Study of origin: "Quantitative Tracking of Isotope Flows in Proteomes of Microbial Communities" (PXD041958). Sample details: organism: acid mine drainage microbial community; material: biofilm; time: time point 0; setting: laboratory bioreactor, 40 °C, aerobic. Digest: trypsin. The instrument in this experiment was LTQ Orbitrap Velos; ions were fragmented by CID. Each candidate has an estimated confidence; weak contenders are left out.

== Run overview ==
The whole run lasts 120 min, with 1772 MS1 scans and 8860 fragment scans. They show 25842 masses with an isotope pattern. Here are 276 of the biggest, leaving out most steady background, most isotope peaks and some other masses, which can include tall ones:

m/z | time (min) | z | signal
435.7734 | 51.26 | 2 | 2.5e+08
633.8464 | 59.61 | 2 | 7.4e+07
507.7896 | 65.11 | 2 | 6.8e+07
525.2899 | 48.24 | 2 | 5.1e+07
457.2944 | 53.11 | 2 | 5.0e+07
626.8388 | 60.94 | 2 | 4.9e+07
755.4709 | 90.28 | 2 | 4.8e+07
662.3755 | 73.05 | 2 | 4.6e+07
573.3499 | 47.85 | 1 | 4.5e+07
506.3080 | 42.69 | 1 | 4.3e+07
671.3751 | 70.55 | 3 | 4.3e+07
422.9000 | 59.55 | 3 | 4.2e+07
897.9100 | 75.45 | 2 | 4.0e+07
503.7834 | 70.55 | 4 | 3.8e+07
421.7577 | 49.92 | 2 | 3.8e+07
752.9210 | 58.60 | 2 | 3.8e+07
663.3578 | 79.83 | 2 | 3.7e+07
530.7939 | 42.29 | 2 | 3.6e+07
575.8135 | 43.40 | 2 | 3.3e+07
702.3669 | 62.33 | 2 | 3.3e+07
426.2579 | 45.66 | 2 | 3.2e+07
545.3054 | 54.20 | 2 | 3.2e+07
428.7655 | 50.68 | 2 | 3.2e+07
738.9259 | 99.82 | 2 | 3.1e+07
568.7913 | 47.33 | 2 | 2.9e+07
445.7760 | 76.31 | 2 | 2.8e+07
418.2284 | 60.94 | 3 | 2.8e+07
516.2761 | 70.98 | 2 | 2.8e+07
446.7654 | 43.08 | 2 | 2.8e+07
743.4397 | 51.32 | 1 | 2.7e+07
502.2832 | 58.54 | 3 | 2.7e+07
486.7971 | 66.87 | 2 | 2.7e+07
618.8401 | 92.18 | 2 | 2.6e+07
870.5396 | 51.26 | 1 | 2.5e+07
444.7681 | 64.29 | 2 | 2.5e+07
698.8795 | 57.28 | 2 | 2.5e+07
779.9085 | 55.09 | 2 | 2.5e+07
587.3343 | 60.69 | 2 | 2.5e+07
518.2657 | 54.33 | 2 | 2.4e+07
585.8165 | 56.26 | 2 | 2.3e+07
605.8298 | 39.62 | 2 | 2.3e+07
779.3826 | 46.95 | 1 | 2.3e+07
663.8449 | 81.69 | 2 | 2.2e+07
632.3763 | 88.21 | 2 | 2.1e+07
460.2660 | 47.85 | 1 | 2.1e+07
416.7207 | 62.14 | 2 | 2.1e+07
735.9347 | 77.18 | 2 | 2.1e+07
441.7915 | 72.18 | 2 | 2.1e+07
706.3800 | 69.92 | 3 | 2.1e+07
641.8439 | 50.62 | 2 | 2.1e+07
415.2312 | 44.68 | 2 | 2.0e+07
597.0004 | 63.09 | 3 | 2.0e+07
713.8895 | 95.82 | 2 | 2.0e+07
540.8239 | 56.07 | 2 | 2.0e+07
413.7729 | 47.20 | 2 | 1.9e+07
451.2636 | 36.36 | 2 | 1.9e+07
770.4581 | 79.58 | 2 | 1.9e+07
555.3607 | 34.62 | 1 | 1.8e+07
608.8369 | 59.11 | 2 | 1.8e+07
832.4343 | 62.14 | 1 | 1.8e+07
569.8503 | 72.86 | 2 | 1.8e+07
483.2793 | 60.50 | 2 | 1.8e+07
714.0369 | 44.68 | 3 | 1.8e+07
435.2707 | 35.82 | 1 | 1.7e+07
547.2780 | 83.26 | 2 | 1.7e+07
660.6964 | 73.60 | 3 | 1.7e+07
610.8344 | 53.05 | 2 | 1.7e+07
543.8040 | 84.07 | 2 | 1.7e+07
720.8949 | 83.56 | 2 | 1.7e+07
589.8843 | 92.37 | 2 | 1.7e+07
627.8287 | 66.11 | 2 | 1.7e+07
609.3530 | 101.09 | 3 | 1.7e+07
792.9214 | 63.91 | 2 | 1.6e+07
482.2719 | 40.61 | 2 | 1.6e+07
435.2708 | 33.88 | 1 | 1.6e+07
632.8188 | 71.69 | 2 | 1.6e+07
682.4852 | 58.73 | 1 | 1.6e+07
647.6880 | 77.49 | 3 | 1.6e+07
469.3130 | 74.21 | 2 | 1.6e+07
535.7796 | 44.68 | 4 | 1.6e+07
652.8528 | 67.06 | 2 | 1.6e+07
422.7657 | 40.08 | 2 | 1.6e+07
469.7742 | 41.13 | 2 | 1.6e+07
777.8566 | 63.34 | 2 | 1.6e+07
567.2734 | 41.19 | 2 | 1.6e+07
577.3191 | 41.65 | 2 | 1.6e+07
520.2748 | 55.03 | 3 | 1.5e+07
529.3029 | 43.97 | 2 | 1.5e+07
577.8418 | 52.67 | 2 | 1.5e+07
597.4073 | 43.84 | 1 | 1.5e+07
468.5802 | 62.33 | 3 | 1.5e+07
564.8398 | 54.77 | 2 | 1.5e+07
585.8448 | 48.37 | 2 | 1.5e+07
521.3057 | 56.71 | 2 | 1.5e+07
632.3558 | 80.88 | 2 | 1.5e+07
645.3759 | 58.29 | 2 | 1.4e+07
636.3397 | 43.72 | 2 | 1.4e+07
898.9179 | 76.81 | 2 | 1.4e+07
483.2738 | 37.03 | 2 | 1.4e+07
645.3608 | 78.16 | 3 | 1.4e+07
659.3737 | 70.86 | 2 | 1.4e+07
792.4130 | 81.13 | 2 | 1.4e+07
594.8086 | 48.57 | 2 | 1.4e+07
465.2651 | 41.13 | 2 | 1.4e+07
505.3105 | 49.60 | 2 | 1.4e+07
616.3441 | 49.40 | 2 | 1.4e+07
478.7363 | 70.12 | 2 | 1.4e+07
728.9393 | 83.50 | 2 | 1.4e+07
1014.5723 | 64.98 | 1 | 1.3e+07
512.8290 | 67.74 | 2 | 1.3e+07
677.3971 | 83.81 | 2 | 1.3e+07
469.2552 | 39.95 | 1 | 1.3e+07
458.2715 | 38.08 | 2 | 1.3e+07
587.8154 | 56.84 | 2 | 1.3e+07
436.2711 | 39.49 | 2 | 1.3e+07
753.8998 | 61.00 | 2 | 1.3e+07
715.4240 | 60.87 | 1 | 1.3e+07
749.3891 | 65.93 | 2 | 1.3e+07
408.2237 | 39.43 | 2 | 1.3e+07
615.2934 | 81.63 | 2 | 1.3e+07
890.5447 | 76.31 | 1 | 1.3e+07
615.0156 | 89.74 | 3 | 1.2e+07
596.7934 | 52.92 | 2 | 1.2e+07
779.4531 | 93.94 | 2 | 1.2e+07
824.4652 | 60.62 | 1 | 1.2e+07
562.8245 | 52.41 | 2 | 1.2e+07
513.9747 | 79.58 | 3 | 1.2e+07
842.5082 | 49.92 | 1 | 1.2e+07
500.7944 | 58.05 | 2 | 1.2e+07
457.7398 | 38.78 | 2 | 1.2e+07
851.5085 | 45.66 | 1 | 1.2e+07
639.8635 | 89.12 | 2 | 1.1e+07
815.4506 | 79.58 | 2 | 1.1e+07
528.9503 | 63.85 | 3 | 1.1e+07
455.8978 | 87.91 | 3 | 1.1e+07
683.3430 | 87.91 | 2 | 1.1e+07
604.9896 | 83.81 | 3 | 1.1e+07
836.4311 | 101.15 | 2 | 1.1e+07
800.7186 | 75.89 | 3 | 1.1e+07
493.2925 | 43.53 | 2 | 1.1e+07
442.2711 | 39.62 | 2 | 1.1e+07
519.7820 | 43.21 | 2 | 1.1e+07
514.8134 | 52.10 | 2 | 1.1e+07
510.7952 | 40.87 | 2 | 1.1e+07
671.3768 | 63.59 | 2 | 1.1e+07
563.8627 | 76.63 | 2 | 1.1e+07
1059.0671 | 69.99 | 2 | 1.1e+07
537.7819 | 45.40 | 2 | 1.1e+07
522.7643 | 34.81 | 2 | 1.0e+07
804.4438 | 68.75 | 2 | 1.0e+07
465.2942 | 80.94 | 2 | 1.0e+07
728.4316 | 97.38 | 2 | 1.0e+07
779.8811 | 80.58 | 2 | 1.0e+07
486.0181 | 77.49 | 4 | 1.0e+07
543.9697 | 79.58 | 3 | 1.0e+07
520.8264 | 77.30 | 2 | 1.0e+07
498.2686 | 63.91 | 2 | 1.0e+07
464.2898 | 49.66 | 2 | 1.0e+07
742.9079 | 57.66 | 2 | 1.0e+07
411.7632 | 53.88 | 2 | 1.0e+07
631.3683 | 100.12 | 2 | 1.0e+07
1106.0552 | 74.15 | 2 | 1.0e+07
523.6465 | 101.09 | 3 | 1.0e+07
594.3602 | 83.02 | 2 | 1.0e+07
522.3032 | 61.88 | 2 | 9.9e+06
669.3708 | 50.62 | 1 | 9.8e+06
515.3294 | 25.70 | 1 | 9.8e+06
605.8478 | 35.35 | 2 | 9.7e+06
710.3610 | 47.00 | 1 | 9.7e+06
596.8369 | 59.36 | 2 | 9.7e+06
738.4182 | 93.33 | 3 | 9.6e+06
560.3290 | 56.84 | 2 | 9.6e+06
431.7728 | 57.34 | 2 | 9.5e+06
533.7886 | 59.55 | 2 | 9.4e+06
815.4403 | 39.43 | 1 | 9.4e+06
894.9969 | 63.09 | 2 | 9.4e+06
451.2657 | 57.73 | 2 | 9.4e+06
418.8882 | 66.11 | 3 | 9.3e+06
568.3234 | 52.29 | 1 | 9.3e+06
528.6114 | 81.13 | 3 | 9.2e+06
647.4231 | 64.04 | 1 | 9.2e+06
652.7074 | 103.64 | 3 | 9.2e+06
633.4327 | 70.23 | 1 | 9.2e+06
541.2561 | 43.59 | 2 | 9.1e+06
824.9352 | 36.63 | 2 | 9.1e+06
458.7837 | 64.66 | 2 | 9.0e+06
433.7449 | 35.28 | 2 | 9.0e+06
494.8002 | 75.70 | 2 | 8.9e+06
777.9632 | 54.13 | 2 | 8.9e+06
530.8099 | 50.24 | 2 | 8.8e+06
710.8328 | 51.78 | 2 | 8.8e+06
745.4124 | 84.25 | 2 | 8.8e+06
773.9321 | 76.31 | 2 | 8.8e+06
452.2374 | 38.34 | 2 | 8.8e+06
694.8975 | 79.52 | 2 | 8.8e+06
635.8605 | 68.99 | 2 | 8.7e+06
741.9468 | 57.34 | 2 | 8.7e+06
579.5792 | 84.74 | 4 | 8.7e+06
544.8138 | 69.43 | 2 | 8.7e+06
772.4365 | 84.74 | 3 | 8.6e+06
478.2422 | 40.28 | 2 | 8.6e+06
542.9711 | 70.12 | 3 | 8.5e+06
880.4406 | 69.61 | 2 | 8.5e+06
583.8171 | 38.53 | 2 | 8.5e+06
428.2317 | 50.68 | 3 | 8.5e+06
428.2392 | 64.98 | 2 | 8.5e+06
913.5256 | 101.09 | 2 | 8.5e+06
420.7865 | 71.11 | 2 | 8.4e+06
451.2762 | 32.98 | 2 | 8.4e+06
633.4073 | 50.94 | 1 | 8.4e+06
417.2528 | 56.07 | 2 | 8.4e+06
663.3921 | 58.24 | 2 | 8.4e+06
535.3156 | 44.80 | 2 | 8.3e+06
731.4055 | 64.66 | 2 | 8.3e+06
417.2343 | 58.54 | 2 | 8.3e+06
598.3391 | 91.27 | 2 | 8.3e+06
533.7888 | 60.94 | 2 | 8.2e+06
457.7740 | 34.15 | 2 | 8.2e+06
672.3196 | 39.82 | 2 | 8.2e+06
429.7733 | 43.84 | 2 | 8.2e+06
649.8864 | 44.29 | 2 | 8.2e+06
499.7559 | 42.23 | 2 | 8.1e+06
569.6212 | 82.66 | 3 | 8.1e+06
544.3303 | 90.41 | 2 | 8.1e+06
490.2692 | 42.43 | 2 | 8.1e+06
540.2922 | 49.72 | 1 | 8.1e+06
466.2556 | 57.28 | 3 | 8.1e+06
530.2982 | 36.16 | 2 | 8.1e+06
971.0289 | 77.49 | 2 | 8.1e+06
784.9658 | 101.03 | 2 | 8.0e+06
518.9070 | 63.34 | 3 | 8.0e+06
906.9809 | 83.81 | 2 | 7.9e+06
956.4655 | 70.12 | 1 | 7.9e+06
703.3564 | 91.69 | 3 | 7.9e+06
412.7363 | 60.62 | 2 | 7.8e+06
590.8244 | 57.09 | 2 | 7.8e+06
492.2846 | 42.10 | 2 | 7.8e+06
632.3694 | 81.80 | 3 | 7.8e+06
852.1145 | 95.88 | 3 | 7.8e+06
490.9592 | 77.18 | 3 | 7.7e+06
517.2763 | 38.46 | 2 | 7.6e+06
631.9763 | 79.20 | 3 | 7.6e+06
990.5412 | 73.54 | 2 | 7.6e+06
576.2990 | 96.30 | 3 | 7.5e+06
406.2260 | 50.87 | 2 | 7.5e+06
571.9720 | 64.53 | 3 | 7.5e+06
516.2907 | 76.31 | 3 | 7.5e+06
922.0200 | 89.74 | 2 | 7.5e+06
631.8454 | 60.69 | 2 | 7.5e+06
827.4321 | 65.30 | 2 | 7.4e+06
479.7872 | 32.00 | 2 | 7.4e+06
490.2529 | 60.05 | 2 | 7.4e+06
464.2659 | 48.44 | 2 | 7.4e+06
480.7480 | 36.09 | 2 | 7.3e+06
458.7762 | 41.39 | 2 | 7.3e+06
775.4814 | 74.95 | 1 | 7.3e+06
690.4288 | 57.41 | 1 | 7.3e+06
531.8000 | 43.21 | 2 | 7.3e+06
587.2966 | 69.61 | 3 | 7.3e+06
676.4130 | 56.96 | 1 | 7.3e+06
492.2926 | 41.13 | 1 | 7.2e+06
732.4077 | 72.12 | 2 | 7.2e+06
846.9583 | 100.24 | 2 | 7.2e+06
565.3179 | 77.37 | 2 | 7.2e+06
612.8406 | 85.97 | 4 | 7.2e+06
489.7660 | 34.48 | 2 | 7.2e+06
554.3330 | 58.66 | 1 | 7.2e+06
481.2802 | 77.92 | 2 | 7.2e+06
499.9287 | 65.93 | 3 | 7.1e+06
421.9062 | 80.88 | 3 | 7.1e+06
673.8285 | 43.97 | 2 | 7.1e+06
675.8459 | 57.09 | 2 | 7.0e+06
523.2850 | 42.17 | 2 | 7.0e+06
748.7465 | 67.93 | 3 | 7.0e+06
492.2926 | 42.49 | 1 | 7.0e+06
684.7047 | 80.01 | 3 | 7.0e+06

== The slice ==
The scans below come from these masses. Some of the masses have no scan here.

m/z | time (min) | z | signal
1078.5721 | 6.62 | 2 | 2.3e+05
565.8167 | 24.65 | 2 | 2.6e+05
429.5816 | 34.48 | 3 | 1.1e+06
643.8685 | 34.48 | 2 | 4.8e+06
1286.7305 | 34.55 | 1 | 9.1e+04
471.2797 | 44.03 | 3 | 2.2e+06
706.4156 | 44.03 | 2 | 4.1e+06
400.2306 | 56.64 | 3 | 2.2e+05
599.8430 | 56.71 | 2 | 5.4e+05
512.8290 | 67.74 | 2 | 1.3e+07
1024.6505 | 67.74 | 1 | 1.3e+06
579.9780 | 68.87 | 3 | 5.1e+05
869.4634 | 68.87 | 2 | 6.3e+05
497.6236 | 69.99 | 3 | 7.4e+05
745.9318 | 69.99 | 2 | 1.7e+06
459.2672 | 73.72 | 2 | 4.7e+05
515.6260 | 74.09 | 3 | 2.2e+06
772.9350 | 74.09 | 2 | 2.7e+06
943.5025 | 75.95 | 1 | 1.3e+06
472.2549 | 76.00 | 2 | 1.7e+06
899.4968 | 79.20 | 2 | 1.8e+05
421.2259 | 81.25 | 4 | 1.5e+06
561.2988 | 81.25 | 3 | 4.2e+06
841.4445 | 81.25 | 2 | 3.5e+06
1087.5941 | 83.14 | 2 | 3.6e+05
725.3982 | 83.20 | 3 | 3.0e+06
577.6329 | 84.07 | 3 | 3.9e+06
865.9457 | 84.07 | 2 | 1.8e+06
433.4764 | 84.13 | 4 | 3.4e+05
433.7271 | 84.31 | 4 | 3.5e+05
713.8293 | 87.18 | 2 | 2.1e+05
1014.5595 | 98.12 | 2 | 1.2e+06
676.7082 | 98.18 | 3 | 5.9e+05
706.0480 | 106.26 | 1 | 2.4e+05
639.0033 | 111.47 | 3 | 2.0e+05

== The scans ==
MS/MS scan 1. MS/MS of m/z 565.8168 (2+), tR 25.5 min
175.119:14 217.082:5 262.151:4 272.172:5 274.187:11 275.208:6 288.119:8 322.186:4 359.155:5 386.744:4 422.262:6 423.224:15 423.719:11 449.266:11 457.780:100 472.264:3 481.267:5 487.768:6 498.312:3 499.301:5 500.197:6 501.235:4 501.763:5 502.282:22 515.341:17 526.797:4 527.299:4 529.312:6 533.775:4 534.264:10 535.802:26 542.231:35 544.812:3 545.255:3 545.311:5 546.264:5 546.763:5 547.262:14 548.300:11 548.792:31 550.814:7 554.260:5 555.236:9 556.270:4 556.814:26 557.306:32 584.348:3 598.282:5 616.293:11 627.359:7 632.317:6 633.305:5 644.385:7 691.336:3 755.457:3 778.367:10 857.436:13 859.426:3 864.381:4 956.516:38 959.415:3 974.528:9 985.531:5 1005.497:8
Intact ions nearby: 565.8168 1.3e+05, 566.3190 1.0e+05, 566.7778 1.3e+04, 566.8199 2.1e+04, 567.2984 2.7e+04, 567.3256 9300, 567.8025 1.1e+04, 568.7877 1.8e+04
Call: no confident match

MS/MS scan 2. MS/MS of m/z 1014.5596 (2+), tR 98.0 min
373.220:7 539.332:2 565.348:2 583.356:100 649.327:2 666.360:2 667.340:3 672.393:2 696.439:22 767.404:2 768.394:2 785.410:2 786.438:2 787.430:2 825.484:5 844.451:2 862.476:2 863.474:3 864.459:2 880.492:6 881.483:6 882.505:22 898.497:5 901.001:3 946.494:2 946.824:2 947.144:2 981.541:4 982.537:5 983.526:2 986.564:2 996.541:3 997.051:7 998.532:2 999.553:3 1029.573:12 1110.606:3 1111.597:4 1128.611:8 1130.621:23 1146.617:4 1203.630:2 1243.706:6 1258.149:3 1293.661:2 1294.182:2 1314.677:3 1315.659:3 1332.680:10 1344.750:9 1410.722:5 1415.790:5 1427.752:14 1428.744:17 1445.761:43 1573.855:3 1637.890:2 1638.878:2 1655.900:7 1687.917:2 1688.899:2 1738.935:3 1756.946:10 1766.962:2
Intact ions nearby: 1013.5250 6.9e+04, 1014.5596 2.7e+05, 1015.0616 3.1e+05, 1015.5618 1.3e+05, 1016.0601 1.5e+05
Call: NLLNGTATLTFGELPLTPR (confidence 99%)
Identified fragments: {"373.220": "y3", "565.348": "y5-H2O", "583.356": "y5", "666.360": "b7-H2O", "667.340": "b7-NH3", "696.439": "y6", "767.404": "b8-H2O", "768.394": "b8-NH3", "785.410": "b8", "787.430": "y15 2+", "825.484": "y7", "844.451": "y16 2+", "880.492": "b9-H2O", "882.505": "y8", "898.497": "b9", "901.001": "y17 2+", "981.541": "b10-H2O", "982.537": "b10-H2O iso1", "999.553": "b10", "1029.573": "y9", "1128.611": "b11-H2O", "1130.621": "y10", "1146.617": "b11", "1203.630": "b12", "1243.706": "y11", "1314.677": "b13-H2O", "1315.659": "b13-NH3", "1332.680": "b13", "1344.750": "y12", "1415.790": "y13", "1427.752": "b14-H2O", "1428.744": "b14-NH3", "1445.761": "b14", "1573.855": "y15", "1637.890": "b16-H2O", "1638.878": "b16-NH3", "1655.900": "b16", "1687.917": "y16", "1738.935": "b17-H2O", "1756.946": "b17"}

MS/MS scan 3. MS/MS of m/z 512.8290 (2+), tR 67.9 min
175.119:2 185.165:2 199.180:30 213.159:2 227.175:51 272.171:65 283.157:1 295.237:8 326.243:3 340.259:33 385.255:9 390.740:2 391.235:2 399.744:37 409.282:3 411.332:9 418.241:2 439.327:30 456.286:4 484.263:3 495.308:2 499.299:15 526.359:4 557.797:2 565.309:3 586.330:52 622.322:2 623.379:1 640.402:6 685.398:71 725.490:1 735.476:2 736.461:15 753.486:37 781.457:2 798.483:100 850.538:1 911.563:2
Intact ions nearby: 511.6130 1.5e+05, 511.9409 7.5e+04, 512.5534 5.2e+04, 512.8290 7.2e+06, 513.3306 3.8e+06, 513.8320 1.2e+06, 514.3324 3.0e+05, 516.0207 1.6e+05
Call: ILIVSNIPR (confidence 99%)
Identified fragments: {"175.119": "y1", "185.165": "internal-IV-CO", "199.180": "a2", "213.159": "internal-IV", "227.175": "b2", "272.171": "y2", "326.243": "internal-LIV", "340.259": "b3", "385.255": "y3", "390.740": "y7-H2O 2+", "391.235": "y7-NH3 2+", "399.744": "y7 2+", "411.332": "a4", "439.327": "b4", "456.286": "y8 2+", "499.299": "y4", "526.359": "b5", "586.330": "y5", "623.379": "b6-NH3", "640.402": "b6", "685.398": "y6", "725.490": "a7", "735.476": "b7-H2O", "736.461": "b7-NH3", "753.486": "b7", "781.457": "y7-NH3", "798.483": "y7", "850.538": "b8", "911.563": "y8"}

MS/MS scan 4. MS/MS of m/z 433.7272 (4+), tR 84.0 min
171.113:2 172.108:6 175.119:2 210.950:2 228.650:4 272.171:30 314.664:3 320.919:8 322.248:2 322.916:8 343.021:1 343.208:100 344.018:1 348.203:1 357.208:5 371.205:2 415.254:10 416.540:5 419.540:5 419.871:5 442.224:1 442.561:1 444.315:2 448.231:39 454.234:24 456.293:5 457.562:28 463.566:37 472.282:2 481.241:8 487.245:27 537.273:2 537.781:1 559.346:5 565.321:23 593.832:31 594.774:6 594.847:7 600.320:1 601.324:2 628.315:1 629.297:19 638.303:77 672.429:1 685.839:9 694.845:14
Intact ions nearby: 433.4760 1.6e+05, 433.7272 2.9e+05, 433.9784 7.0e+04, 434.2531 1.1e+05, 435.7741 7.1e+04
Call: DKDVAFHLFDSIAPR picked at isotope +1 (confidence 80%)
Identified fragments: {"171.113": "internal-VA", "172.108": "y3 2+", "175.119": "y1", "228.650": "y4 2+", "272.171": "y2", "343.208": "y3", "456.293": "y4", "463.566": "b12 3+", "487.245": "b13 3+", "537.273": "b9 2+", "629.297": "b11-H2O 2+", "638.303": "b11 2+", "685.839": "b12-H2O 2+", "694.845": "b12 2+"}

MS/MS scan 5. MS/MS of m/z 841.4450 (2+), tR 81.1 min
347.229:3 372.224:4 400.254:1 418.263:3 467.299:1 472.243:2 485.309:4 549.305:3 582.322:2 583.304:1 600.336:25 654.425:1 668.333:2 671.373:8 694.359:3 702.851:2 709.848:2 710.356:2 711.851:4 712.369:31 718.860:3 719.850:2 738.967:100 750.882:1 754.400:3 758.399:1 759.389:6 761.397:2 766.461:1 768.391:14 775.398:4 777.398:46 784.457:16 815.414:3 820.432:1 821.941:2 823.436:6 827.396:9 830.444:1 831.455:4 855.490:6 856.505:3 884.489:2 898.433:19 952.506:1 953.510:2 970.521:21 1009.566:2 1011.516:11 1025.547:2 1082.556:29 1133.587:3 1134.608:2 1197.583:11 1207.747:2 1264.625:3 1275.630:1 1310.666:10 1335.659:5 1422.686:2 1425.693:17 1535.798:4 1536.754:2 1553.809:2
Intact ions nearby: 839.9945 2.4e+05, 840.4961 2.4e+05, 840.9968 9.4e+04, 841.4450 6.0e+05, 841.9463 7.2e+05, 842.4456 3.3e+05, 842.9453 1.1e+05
Call: KKDLDALADYMASLK (confidence 99%)
Identified fragments: {"347.229": "y3", "372.224": "b3", "400.254": "y4-H2O", "418.263": "y4", "467.299": "b4-H2O", "472.243": "internal-KDLD", "485.309": "b4", "549.305": "y5", "582.322": "b5-H2O", "583.304": "b5-NH3", "600.336": "b5", "668.333": "b12 2+", "671.373": "b6", "694.359": "y6-H2O", "702.851": "b13-H2O 2+", "711.851": "b13 2+", "712.369": "y6", "759.389": "b14-H2O 2+", "768.391": "b14 2+", "777.398": "y14 2+", "784.457": "b7", "827.396": "y7", "855.490": "b8", "898.433": "y8", "952.506": "b9-H2O", "970.521": "b9", "1011.516": "y9", "1082.556": "y10", "1133.587": "b10", "1197.583": "y11", "1264.625": "b11", "1310.666": "y12", "1335.659": "b12", "1422.686": "b13", "1425.693": "y13", "1536.754": "y14-NH3"}

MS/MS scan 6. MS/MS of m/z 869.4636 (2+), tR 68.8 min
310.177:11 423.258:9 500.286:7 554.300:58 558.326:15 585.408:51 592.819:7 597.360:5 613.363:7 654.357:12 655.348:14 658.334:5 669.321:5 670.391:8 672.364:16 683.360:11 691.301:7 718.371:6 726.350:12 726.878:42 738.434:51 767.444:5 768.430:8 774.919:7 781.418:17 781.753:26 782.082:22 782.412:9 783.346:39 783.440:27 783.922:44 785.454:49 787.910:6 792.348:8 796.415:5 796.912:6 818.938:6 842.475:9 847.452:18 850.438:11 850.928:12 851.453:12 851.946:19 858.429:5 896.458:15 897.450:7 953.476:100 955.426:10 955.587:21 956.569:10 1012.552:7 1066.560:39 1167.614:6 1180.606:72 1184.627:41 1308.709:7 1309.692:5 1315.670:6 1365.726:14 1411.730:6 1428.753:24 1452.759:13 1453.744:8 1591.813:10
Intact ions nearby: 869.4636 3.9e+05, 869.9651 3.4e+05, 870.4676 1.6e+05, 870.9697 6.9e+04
Call: TALSGKNIGLGGDMLYK (confidence 99%)
Identified fragments: {"310.177": "y2", "423.258": "y3", "554.300": "y4", "558.326": "b6", "592.819": "b13 2+", "654.357": "b7-H2O", "655.348": "b7-NH3", "658.334": "b14 2+", "669.321": "y5", "672.364": "b7", "683.360": "y13 2+", "718.371": "y14-NH3 2+", "726.350": "y6", "726.878": "y14 2+", "767.444": "b8-H2O", "768.430": "b8-NH3", "774.919": "y15-NH3 2+", "785.454": "b8", "787.910": "b16-NH3 2+", "796.415": "b16 2+", "796.912": "b16 2+ iso1", "818.938": "y16 2+", "842.475": "b9", "896.458": "y8", "953.476": "y9", "1066.560": "y10", "1167.614": "b13-NH3", "1180.606": "y11", "1184.627": "b13", "1308.709": "y12", "1315.670": "b14", "1365.726": "y13", "1411.730": "b15-NH3", "1428.753": "b15", "1452.759": "y14", "1591.813": "b16"}

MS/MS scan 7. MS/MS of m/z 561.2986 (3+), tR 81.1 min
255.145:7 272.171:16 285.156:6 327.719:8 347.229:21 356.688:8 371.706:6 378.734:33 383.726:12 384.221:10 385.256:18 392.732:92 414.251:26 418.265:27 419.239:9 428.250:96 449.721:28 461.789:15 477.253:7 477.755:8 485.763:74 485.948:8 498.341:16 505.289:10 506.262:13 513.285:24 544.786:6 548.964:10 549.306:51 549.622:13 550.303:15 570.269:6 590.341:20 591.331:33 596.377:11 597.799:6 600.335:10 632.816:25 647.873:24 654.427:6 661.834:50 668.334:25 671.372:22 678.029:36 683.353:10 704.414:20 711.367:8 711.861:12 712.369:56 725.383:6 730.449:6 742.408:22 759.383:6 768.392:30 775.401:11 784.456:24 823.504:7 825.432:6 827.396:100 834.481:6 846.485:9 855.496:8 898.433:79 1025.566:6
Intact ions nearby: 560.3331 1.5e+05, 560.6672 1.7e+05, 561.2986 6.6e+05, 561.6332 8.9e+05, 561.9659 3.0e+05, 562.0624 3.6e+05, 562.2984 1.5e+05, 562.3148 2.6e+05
The same neutral mass as scan 5, in a different charge state and at about the same time. The peaks in common include scan 5's b12 2+, b14 2+, y3, y4, y5, y6, y7 and y8.
Call: KKDLDALADYMASLK (confidence 99%)
Identified fragments: {"347.229": "y3", "356.688": "y6 2+", "383.726": "b7-H2O 2+", "384.221": "b7-NH3 2+", "392.732": "b7 2+", "418.265": "y4", "428.250": "b8 2+", "449.721": "y8 2+", "477.253": "b9-NH3 2+", "477.755": "b9-NH3 2+ iso1", "485.763": "b9 2+", "506.262": "y9 2+", "549.306": "y5", "600.335": "b5", "632.816": "b11 2+", "668.334": "b12 2+", "671.372": "b6", "712.369": "y6", "759.383": "b14-H2O 2+", "768.392": "b14 2+", "784.456": "b7", "827.396": "y7", "855.496": "b8", "898.433": "y8"}

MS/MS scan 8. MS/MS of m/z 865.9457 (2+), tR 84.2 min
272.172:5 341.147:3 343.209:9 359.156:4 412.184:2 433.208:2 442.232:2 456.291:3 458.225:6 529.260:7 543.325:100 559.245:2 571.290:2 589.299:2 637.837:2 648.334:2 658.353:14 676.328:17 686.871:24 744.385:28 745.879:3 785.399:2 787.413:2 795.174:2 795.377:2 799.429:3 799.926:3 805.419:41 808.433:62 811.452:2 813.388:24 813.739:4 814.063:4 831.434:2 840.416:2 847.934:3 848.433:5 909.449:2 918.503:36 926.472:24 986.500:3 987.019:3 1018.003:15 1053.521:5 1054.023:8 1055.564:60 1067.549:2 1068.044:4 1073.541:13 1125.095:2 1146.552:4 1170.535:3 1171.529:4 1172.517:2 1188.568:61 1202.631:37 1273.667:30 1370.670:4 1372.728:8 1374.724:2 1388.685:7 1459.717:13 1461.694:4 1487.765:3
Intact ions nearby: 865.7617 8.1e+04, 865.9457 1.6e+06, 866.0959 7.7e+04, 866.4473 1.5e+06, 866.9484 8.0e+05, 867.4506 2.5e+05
Call: DKDVAFHLFDSIAPR (confidence 99%)
Identified fragments: {"272.172": "y2", "341.147": "b3-H2O", "343.209": "y3", "359.156": "b3", "433.208": "internal-DVAF", "456.291": "y4", "458.225": "b4", "529.260": "b5", "543.325": "y5", "648.334": "a6", "658.353": "y6", "676.328": "b6", "686.871": "y12 2+", "744.385": "y13 2+", "785.399": "a7", "787.413": "y7-H2O", "795.377": "b7-H2O", "799.429": "y14-H2O 2+", "799.926": "y14-NH3 2+", "805.419": "y7", "808.433": "y14 2+", "813.388": "b7", "909.449": "b8-NH3", "918.503": "y8", "926.472": "b8", "1055.564": "y9", "1073.541": "b9", "1188.568": "b10", "1202.631": "y10", "1273.667": "y11", "1370.670": "b12-H2O", "1372.728": "y12", "1388.685": "b12", "1459.717": "b13", "1487.765": "y13"}

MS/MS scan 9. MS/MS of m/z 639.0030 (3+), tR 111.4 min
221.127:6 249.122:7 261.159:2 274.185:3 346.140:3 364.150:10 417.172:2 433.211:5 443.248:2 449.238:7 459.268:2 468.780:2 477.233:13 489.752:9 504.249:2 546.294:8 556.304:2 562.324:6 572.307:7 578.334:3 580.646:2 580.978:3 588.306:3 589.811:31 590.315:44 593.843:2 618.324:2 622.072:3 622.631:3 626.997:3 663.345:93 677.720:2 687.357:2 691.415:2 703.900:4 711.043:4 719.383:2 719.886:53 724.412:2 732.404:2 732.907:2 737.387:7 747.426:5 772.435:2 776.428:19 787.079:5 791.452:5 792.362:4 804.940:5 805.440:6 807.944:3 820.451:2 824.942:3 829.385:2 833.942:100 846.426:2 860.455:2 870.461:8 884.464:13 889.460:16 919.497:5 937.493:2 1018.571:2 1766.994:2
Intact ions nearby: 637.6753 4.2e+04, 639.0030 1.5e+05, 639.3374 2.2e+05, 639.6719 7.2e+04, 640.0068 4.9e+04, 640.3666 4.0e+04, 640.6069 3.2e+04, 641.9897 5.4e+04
Call: unknown

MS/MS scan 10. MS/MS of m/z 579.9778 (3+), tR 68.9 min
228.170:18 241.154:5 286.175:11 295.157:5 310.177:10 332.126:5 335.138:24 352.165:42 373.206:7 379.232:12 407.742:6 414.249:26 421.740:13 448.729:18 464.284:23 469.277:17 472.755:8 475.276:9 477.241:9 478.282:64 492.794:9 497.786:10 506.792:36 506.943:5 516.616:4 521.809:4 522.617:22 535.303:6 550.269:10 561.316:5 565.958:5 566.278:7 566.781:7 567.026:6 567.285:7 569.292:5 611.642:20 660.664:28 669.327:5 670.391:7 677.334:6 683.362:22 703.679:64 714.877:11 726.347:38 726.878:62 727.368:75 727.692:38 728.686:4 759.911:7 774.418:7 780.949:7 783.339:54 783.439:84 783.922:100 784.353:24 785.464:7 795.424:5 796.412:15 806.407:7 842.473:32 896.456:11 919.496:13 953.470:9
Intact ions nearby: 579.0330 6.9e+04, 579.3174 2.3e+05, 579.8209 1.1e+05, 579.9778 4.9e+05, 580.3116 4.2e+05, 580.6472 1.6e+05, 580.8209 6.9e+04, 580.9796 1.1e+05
The same neutral mass as scan 6, at another charge and at about the same time. The peaks in common include scan 6's b16 2+, y2, y5, y6, y8, y9, y13 2+ and y14 2+.
Call: TALSGKNIGLGGDMLYK (confidence 99%)
Identified fragments: {"286.175": "b3", "310.177": "y2", "373.206": "b4", "421.740": "b9 2+", "448.729": "y8 2+", "469.277": "b10-H2O 2+", "477.241": "y9 2+", "478.282": "b10 2+", "497.786": "b11-H2O 2+", "506.792": "b11 2+", "522.617": "y15 3+", "535.303": "b12 2+", "669.327": "y5", "683.362": "y13 2+", "714.877": "b15 2+", "726.347": "y6", "726.878": "y14 2+", "774.418": "y15-H2O 2+", "796.412": "b16 2+", "842.473": "b9", "896.456": "y8", "953.470": "y9"}

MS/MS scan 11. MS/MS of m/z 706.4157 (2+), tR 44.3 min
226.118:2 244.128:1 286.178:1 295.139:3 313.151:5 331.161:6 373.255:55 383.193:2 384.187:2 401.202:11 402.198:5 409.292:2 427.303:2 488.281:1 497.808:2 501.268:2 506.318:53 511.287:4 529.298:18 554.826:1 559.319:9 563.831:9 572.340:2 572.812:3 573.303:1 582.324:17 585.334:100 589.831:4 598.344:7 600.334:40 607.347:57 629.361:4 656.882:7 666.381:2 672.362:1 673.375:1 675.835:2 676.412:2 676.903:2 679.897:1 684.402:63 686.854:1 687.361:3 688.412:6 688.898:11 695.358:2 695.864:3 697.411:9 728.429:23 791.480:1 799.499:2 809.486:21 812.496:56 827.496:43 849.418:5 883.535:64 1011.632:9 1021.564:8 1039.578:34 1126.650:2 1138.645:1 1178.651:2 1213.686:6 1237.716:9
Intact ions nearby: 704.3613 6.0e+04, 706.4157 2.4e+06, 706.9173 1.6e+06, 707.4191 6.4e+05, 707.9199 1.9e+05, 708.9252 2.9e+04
Call: VVSDKAKVPDVVR (confidence 99%)
Identified fragments: {"244.128": "internal-DK", "286.178": "b3", "313.151": "internal-SDK-H2O", "331.161": "internal-SDK", "373.255": "y3", "383.193": "b4-H2O", "401.202": "b4", "402.198": "internal-SDKA", "427.303": "internal-KAKV", "488.281": "y4", "497.808": "y9-NH3 2+", "506.318": "y9 2+", "511.287": "b5-H2O", "529.298": "b5", "554.826": "y10-H2O 2+", "563.831": "y10 2+", "572.340": "a6", "582.324": "b6-H2O", "585.334": "y5", "598.344": "y11-H2O 2+", "600.334": "b6", "607.347": "y11 2+", "656.882": "y12 2+", "684.402": "y6", "697.411": "p-H2O 2+", "728.429": "b7", "799.499": "a8", "809.486": "b8-H2O", "812.496": "y7", "827.496": "b8", "883.535": "y8", "1011.632": "y9", "1021.564": "b10-H2O", "1039.578": "b10", "1126.650": "y10", "1138.645": "b11", "1213.686": "y11", "1237.716": "b12"}

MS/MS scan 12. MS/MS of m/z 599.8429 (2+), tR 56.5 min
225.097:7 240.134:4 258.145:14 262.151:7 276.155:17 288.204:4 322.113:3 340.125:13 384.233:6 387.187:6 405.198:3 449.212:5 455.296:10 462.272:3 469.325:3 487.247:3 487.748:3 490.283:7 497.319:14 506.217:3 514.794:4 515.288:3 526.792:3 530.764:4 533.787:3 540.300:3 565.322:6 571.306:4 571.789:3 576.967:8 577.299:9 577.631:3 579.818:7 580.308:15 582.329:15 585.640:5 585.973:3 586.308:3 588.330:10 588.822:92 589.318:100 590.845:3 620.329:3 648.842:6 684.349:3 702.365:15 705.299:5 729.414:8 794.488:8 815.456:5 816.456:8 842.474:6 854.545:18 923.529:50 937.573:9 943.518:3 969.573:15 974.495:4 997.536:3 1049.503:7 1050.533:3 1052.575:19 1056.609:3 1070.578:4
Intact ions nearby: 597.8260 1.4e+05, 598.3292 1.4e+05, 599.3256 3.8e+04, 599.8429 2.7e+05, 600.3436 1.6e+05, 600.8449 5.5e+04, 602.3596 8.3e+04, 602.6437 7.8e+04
Call: GIGRIPSLEEK (confidence 99%)
Identified fragments: {"258.145": "y2-H2O", "276.155": "y2", "384.233": "b4", "387.187": "y3-H2O", "405.198": "y3", "462.272": "b9 2+", "469.325": "a5", "497.319": "b5", "514.794": "y9 2+", "526.792": "b10 2+", "590.845": "p-H2O 2+", "684.349": "y6-H2O", "702.365": "y6", "794.488": "b8", "815.456": "y7", "923.529": "b9", "1052.575": "b10"}

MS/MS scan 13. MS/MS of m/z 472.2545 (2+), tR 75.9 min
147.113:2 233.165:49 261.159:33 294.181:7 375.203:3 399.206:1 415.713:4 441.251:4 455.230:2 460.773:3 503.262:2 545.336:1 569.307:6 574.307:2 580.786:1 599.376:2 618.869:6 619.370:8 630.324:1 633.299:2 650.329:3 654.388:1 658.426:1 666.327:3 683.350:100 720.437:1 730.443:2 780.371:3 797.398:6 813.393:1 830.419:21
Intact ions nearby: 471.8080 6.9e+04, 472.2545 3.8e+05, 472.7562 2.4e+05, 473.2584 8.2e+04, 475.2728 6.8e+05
Call: IFNQFFK (confidence 99%)
Identified fragments: {"147.113": "y1", "233.165": "a2", "261.159": "b2", "294.181": "y2", "375.203": "b3", "415.713": "y6 2+", "441.251": "y3", "503.262": "b4", "569.307": "y4", "633.299": "b5-NH3", "650.329": "b5", "666.327": "y5-NH3", "683.350": "y5", "780.371": "b6-NH3", "797.398": "b6", "813.393": "y6-NH3", "830.419": "y6"}

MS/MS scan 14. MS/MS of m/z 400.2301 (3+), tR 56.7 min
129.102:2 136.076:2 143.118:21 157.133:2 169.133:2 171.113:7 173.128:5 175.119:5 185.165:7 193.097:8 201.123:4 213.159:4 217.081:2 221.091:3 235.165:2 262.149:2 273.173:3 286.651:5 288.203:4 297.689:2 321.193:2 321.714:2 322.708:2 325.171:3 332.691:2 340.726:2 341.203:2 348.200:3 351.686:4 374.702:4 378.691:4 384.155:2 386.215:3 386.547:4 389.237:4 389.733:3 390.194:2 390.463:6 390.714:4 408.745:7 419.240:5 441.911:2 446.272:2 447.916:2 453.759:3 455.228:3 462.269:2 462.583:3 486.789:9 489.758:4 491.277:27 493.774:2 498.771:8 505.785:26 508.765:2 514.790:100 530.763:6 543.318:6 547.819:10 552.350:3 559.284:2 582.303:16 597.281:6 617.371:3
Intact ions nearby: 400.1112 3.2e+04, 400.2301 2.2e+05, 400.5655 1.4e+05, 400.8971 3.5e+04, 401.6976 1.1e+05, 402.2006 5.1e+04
Call: GIGRIPSLEEK (confidence 80%)
Identified fragments: {"129.102": "y1-H2O", "143.118": "a2", "171.113": "b2", "173.128": "internal-SL-CO", "201.123": "internal-SL", "297.689": "b6 2+", "332.691": "b7-NH3 2+", "341.203": "b7 2+", "351.686": "y6 2+", "389.237": "b8-NH3 2+", "453.759": "b9-NH3 2+", "462.269": "b9 2+", "505.785": "y9-H2O 2+", "514.790": "y9 2+"}

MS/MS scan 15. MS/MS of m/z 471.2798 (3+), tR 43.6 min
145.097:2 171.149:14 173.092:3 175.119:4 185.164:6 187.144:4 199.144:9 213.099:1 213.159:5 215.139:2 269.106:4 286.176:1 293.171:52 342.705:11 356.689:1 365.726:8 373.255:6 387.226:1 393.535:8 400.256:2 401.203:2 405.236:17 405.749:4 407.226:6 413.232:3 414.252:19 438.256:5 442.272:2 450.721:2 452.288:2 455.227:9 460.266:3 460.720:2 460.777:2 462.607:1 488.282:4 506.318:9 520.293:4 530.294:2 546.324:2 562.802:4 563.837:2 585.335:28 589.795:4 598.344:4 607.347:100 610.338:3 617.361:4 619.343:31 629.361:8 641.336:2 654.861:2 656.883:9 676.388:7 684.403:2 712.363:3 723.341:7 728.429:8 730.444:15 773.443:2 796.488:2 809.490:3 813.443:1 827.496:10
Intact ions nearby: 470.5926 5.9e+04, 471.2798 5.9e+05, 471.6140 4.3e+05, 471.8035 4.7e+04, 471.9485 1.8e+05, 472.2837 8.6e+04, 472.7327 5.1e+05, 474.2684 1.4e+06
Same neutral mass as scan 11, in a different charge state. Recurring here: scan 11's y3, y4, y5, y6, y9 2+, y10 2+, y11 2+ and y12 2+.
Call: VVSDKAKVPDVVR (confidence 99%)
Identified fragments: {"171.149": "a2", "175.119": "y1", "199.144": "b2", "286.176": "b3", "293.171": "y5 2+", "342.705": "y6 2+", "373.255": "y3", "401.203": "b4", "405.236": "y11 3+", "414.252": "b8 2+", "438.256": "y12 3+", "442.272": "y8 2+", "488.282": "y4", "506.318": "y9 2+", "520.293": "b10 2+", "563.837": "y10 2+", "585.335": "y5", "598.344": "y11-H2O 2+", "607.347": "y11 2+", "656.883": "y12 2+", "684.403": "y6", "728.429": "b7", "809.490": "b8-H2O", "827.496": "b8"}

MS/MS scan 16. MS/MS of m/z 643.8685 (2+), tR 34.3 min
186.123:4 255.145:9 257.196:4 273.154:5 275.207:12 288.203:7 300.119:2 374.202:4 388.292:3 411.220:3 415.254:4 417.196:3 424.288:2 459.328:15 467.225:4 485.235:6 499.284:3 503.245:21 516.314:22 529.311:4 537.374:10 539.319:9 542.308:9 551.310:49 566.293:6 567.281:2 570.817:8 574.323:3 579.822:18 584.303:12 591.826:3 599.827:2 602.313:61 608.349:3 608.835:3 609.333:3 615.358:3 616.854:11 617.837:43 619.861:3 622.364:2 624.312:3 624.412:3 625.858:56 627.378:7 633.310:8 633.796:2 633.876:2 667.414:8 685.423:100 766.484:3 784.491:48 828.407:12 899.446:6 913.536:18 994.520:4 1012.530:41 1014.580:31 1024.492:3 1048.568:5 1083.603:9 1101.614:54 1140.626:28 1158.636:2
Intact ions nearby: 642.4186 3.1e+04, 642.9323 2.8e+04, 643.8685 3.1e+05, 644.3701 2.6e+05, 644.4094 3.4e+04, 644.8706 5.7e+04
Call: GKSTEVPEAIKK (confidence 99%)
Identified fragments: {"186.123": "b2", "255.145": "b3-H2O", "257.196": "y2-H2O", "273.154": "b3", "275.207": "y2", "374.202": "b4", "388.292": "y3", "411.220": "internal-PEAI", "417.196": "internal-STEV", "459.328": "y4", "485.235": "b5-H2O", "499.284": "y9-NH3 2+", "503.245": "b5", "539.319": "internal-PEAIK", "542.308": "y10-H2O 2+", "551.310": "y10 2+", "570.817": "b11 2+", "584.303": "b6-H2O", "602.313": "b6", "615.358": "y11 2+", "667.414": "y6-H2O", "685.423": "y6", "766.484": "y7-H2O", "784.491": "y7", "828.407": "b8", "899.446": "b9", "913.536": "y8", "994.520": "b10-H2O", "1012.530": "b10", "1014.580": "y9", "1083.603": "y10-H2O", "1101.614": "y10", "1140.626": "b11"}

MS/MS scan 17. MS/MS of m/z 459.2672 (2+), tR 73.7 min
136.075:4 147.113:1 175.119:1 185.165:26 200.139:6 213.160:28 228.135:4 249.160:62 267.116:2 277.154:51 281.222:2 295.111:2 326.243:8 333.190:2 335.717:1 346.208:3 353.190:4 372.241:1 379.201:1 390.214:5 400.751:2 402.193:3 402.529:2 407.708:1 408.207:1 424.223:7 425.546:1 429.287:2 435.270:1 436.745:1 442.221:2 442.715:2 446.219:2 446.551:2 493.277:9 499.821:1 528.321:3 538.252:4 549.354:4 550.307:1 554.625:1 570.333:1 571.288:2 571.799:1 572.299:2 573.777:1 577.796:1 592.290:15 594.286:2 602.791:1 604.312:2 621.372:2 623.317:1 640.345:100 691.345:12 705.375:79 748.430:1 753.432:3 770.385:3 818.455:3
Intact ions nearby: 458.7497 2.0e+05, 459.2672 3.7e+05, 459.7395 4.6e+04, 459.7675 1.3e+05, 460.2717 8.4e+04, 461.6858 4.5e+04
Call: VLIMAGWK (confidence 80%)
Identified fragments: {"147.113": "y1", "185.165": "a2", "213.160": "b2", "326.243": "b3", "333.190": "y2", "353.190": "y6 2+", "390.214": "y3", "528.321": "b5", "592.290": "y5", "705.375": "y6", "818.455": "y7"}

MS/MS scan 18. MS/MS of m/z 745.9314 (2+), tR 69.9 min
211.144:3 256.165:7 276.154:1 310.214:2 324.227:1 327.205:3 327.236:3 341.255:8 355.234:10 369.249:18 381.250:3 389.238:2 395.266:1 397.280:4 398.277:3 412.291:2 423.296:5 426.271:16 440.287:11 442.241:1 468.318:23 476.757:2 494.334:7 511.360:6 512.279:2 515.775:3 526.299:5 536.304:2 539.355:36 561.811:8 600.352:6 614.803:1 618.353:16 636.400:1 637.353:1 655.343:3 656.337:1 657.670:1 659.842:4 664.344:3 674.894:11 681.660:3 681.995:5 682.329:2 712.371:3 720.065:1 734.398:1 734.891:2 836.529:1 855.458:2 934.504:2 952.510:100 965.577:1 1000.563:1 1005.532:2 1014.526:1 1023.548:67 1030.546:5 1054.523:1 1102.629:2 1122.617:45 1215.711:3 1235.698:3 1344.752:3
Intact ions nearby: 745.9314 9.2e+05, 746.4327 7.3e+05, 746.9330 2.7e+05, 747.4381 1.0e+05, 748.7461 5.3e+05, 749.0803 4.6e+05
Call: AALIVAPLSEHLEK (confidence 99%)
Identified fragments: {"211.144": "internal-PL", "256.165": "b3", "276.154": "y2", "341.255": "a4", "369.249": "b4", "381.250": "internal-IVAP", "389.238": "y3", "397.280": "internal-ALIV", "468.318": "b5", "476.757": "y8 2+", "511.360": "a6", "512.279": "y9 2+", "526.299": "y4", "539.355": "b6", "561.811": "y10 2+", "618.353": "y11 2+", "655.343": "y5", "674.894": "y12 2+", "836.529": "b9", "855.458": "y7", "934.504": "y8-H2O", "952.510": "y8", "965.577": "b10", "1005.532": "y9-H2O", "1023.548": "y9", "1102.629": "b11", "1122.617": "y10", "1215.711": "b12", "1235.698": "y11", "1344.752": "b13"}

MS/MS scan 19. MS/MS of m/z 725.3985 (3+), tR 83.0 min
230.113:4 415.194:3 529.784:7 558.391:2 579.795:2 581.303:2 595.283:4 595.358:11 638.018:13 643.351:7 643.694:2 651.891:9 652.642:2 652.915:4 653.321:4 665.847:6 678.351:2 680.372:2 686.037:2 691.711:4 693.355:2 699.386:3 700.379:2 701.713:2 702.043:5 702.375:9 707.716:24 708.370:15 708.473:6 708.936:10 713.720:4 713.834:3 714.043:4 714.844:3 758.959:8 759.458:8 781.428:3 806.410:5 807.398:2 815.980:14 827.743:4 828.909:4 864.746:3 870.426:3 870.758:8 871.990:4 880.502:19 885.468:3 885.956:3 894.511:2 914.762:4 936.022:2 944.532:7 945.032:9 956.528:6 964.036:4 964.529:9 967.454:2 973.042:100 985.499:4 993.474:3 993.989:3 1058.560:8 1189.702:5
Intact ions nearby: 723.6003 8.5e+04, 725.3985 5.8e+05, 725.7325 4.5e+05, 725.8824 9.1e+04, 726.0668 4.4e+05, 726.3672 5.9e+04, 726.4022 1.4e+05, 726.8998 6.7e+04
Call: TQGQENTIIPVVITVYKDR (confidence 99%)
Identified fragments: {"230.113": "b2", "415.194": "b4", "581.303": "y4", "595.358": "y10 2+", "651.891": "y11 2+", "680.372": "y5", "758.959": "y13 2+", "759.458": "y13 2+ iso1", "781.428": "y6", "815.980": "y14 2+", "871.990": "y15-NH3 2+", "880.502": "y15 2+", "894.511": "y7", "936.022": "y16-NH3 2+", "944.532": "y16 2+", "945.032": "y16 2+ iso1", "964.036": "y17-H2O 2+", "964.529": "y17-NH3 2+", "973.042": "y17 2+", "985.499": "b9", "1189.702": "y10"}

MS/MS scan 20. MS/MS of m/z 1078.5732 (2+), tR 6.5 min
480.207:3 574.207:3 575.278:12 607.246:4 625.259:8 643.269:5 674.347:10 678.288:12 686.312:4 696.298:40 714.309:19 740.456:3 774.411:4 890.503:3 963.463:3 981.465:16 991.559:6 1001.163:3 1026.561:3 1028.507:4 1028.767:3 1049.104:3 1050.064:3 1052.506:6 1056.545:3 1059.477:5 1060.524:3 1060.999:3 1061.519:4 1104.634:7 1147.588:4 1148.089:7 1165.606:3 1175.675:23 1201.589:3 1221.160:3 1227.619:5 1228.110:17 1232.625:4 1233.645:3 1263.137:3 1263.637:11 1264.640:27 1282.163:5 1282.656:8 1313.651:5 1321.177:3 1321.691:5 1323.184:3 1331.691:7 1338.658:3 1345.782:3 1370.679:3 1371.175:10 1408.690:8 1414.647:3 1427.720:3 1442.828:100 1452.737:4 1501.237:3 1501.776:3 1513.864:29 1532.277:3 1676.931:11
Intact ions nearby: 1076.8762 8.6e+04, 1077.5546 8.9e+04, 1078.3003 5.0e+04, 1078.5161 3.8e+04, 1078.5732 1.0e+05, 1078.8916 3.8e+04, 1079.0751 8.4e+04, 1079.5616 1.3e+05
Call: TGSAYYAPGIAITAMVESIIK (confidence 90%)
Identified fragments: {"480.207": "b5", "625.259": "b6-H2O", "643.269": "b6", "686.312": "a7", "696.298": "b7-H2O", "714.309": "b7", "890.503": "y8", "963.463": "b10-H2O", "981.465": "b10", "991.559": "y9", "1052.506": "b11", "1104.634": "y10", "1147.588": "b12-H2O", "1165.606": "b12", "1175.675": "y11", "1345.782": "y13", "1442.828": "y14", "1513.864": "y15", "1676.931": "y16"}

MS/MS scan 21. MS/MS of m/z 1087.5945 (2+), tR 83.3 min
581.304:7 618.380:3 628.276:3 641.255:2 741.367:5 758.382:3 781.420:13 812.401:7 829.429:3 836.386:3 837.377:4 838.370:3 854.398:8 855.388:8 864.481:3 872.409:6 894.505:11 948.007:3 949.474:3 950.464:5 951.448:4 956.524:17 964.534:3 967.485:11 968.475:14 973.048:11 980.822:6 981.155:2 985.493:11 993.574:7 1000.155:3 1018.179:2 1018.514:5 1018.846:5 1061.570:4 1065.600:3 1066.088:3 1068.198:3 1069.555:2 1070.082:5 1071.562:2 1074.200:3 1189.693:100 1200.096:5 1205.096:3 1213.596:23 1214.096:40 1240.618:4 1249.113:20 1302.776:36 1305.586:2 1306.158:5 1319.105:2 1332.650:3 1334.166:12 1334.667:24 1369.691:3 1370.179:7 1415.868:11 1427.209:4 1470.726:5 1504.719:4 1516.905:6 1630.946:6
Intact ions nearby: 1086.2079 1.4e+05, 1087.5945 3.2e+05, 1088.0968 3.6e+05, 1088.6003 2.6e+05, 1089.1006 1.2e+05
Same neutral mass as scan 19, in a different charge state and at about the same time. Recurring here: that scan's b9, y4, y6, y7, y10 and y17 2+.
Call: TQGQENTIIPVVITVYKDR (confidence 99%)
Identified fragments: {"581.304": "y4", "641.255": "b6-NH3", "781.420": "y6", "854.398": "b8-H2O", "855.388": "b8-NH3", "872.409": "b8", "894.505": "y7", "964.534": "y17-NH3 2+", "967.485": "b9-H2O", "968.475": "b9-NH3", "973.048": "y17 2+", "985.493": "b9", "993.574": "y8", "1189.693": "y10", "1302.776": "y11", "1415.868": "y12", "1516.905": "y13", "1630.946": "y14"}

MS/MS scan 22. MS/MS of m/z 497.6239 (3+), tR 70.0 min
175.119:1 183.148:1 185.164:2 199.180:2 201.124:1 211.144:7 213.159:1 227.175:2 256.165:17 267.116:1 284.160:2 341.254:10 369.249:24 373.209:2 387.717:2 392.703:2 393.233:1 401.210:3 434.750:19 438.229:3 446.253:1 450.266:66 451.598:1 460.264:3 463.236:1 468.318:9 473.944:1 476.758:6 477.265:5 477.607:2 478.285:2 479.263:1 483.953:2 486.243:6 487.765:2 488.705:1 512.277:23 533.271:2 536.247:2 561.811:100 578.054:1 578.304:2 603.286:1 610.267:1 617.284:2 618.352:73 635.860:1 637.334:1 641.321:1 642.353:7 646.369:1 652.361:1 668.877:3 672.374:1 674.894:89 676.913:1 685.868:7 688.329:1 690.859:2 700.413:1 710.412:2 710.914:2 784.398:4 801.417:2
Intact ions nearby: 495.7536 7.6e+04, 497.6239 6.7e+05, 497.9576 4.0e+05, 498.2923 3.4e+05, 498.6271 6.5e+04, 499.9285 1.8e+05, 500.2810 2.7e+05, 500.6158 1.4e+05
Same neutral mass as scan 18, in a different charge state and at about the same time. The peaks in common include that scan's b3, b4, b5, y8 2+, y9 2+, y10 2+, y11 2+ and y12 2+.
Call: AALIVAPLSEHLEK (confidence 90%)
Identified fragments: {"183.148": "internal-PL-CO", "185.164": "internal-IV-CO", "199.180": "internal-LI-CO", "201.124": "internal-LS", "211.144": "internal-PL", "213.159": "internal-IV", "227.175": "internal-LI", "256.165": "b3", "341.254": "a4", "369.249": "b4", "450.266": "y12 3+", "468.318": "b5", "473.944": "y13 3+", "476.758": "y8 2+", "512.277": "y9 2+", "561.811": "y10 2+", "618.352": "y11 2+", "637.334": "y5-H2O", "674.894": "y12 2+", "710.412": "y13 2+", "710.914": "y13 2+ iso1"}

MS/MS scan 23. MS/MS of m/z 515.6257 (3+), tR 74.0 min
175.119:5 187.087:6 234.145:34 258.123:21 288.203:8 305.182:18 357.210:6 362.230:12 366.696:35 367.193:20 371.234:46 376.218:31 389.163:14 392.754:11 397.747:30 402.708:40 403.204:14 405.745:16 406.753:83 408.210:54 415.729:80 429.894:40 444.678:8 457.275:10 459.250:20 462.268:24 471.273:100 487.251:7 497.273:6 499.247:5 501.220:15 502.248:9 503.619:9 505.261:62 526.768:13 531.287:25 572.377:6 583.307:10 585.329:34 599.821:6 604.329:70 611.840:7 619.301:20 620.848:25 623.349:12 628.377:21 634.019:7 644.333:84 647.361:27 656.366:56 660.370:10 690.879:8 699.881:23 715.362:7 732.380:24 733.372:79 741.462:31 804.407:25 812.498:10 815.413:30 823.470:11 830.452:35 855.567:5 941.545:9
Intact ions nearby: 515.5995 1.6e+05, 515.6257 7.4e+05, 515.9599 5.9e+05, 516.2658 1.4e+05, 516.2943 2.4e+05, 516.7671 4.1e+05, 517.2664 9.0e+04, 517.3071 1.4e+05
Call: SRVTLALAEVEAASK (confidence 99%)
Identified fragments: {"234.145": "y2", "305.182": "y3", "362.230": "b7-H2O 2+", "367.193": "y7 2+", "371.234": "b7 2+", "376.218": "y4", "397.747": "b8-H2O 2+", "402.708": "y8 2+", "406.753": "b8 2+", "459.250": "y9 2+", "462.268": "b9-H2O 2+", "471.273": "b9 2+", "487.251": "y5-H2O", "505.261": "y5", "585.329": "b11 2+", "604.329": "y6", "611.840": "b12-H2O 2+", "620.848": "b12 2+", "628.377": "b6", "647.361": "b13-H2O 2+", "656.366": "b13 2+", "690.879": "b14-H2O 2+", "699.881": "b14 2+", "715.362": "y7-H2O", "733.372": "y7", "741.462": "b7", "804.407": "y8", "812.498": "b8", "941.545": "b9"}

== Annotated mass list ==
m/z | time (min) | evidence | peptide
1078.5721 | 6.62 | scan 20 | TGSAYYAPGIAITAMVESIIK
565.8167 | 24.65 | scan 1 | unassigned
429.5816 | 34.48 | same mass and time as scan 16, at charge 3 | GKSTEVPEAIKK
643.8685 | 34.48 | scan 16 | GKSTEVPEAIKK
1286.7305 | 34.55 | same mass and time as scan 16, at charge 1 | GKSTEVPEAIKK
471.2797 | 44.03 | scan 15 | VVSDKAKVPDVVR
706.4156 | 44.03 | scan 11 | VVSDKAKVPDVVR
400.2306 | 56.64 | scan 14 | GIGRIPSLEEK (uncertain)
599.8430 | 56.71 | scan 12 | GIGRIPSLEEK
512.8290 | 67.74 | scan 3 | ILIVSNIPR
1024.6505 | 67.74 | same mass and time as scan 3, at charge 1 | ILIVSNIPR
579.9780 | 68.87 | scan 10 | TALSGKNIGLGGDMLYK
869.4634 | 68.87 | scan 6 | TALSGKNIGLGGDMLYK
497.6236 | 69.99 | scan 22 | AALIVAPLSEHLEK
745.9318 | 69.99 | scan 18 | AALIVAPLSEHLEK
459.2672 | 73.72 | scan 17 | VLIMAGWK (uncertain)
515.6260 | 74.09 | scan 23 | SRVTLALAEVEAASK
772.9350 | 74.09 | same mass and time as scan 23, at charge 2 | SRVTLALAEVEAASK
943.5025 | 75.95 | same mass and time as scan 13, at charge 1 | IFNQFFK
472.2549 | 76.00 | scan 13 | IFNQFFK
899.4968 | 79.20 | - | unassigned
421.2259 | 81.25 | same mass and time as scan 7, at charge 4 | KKDLDALADYMASLK
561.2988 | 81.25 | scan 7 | KKDLDALADYMASLK
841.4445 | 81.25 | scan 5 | KKDLDALADYMASLK
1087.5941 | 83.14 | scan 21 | TQGQENTIIPVVITVYKDR
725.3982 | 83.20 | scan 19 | TQGQENTIIPVVITVYKDR
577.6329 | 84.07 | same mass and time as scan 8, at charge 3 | DKDVAFHLFDSIAPR
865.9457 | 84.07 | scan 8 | DKDVAFHLFDSIAPR
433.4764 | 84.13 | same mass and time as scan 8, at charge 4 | DKDVAFHLFDSIAPR
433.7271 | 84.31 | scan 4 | DKDVAFHLFDSIAPR picked at isotope +1 (uncertain)
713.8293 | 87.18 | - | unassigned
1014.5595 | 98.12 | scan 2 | NLLNGTATLTFGELPLTPR
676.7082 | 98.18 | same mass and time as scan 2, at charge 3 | NLLNGTATLTFGELPLTPR
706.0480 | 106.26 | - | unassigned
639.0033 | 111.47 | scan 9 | unassigned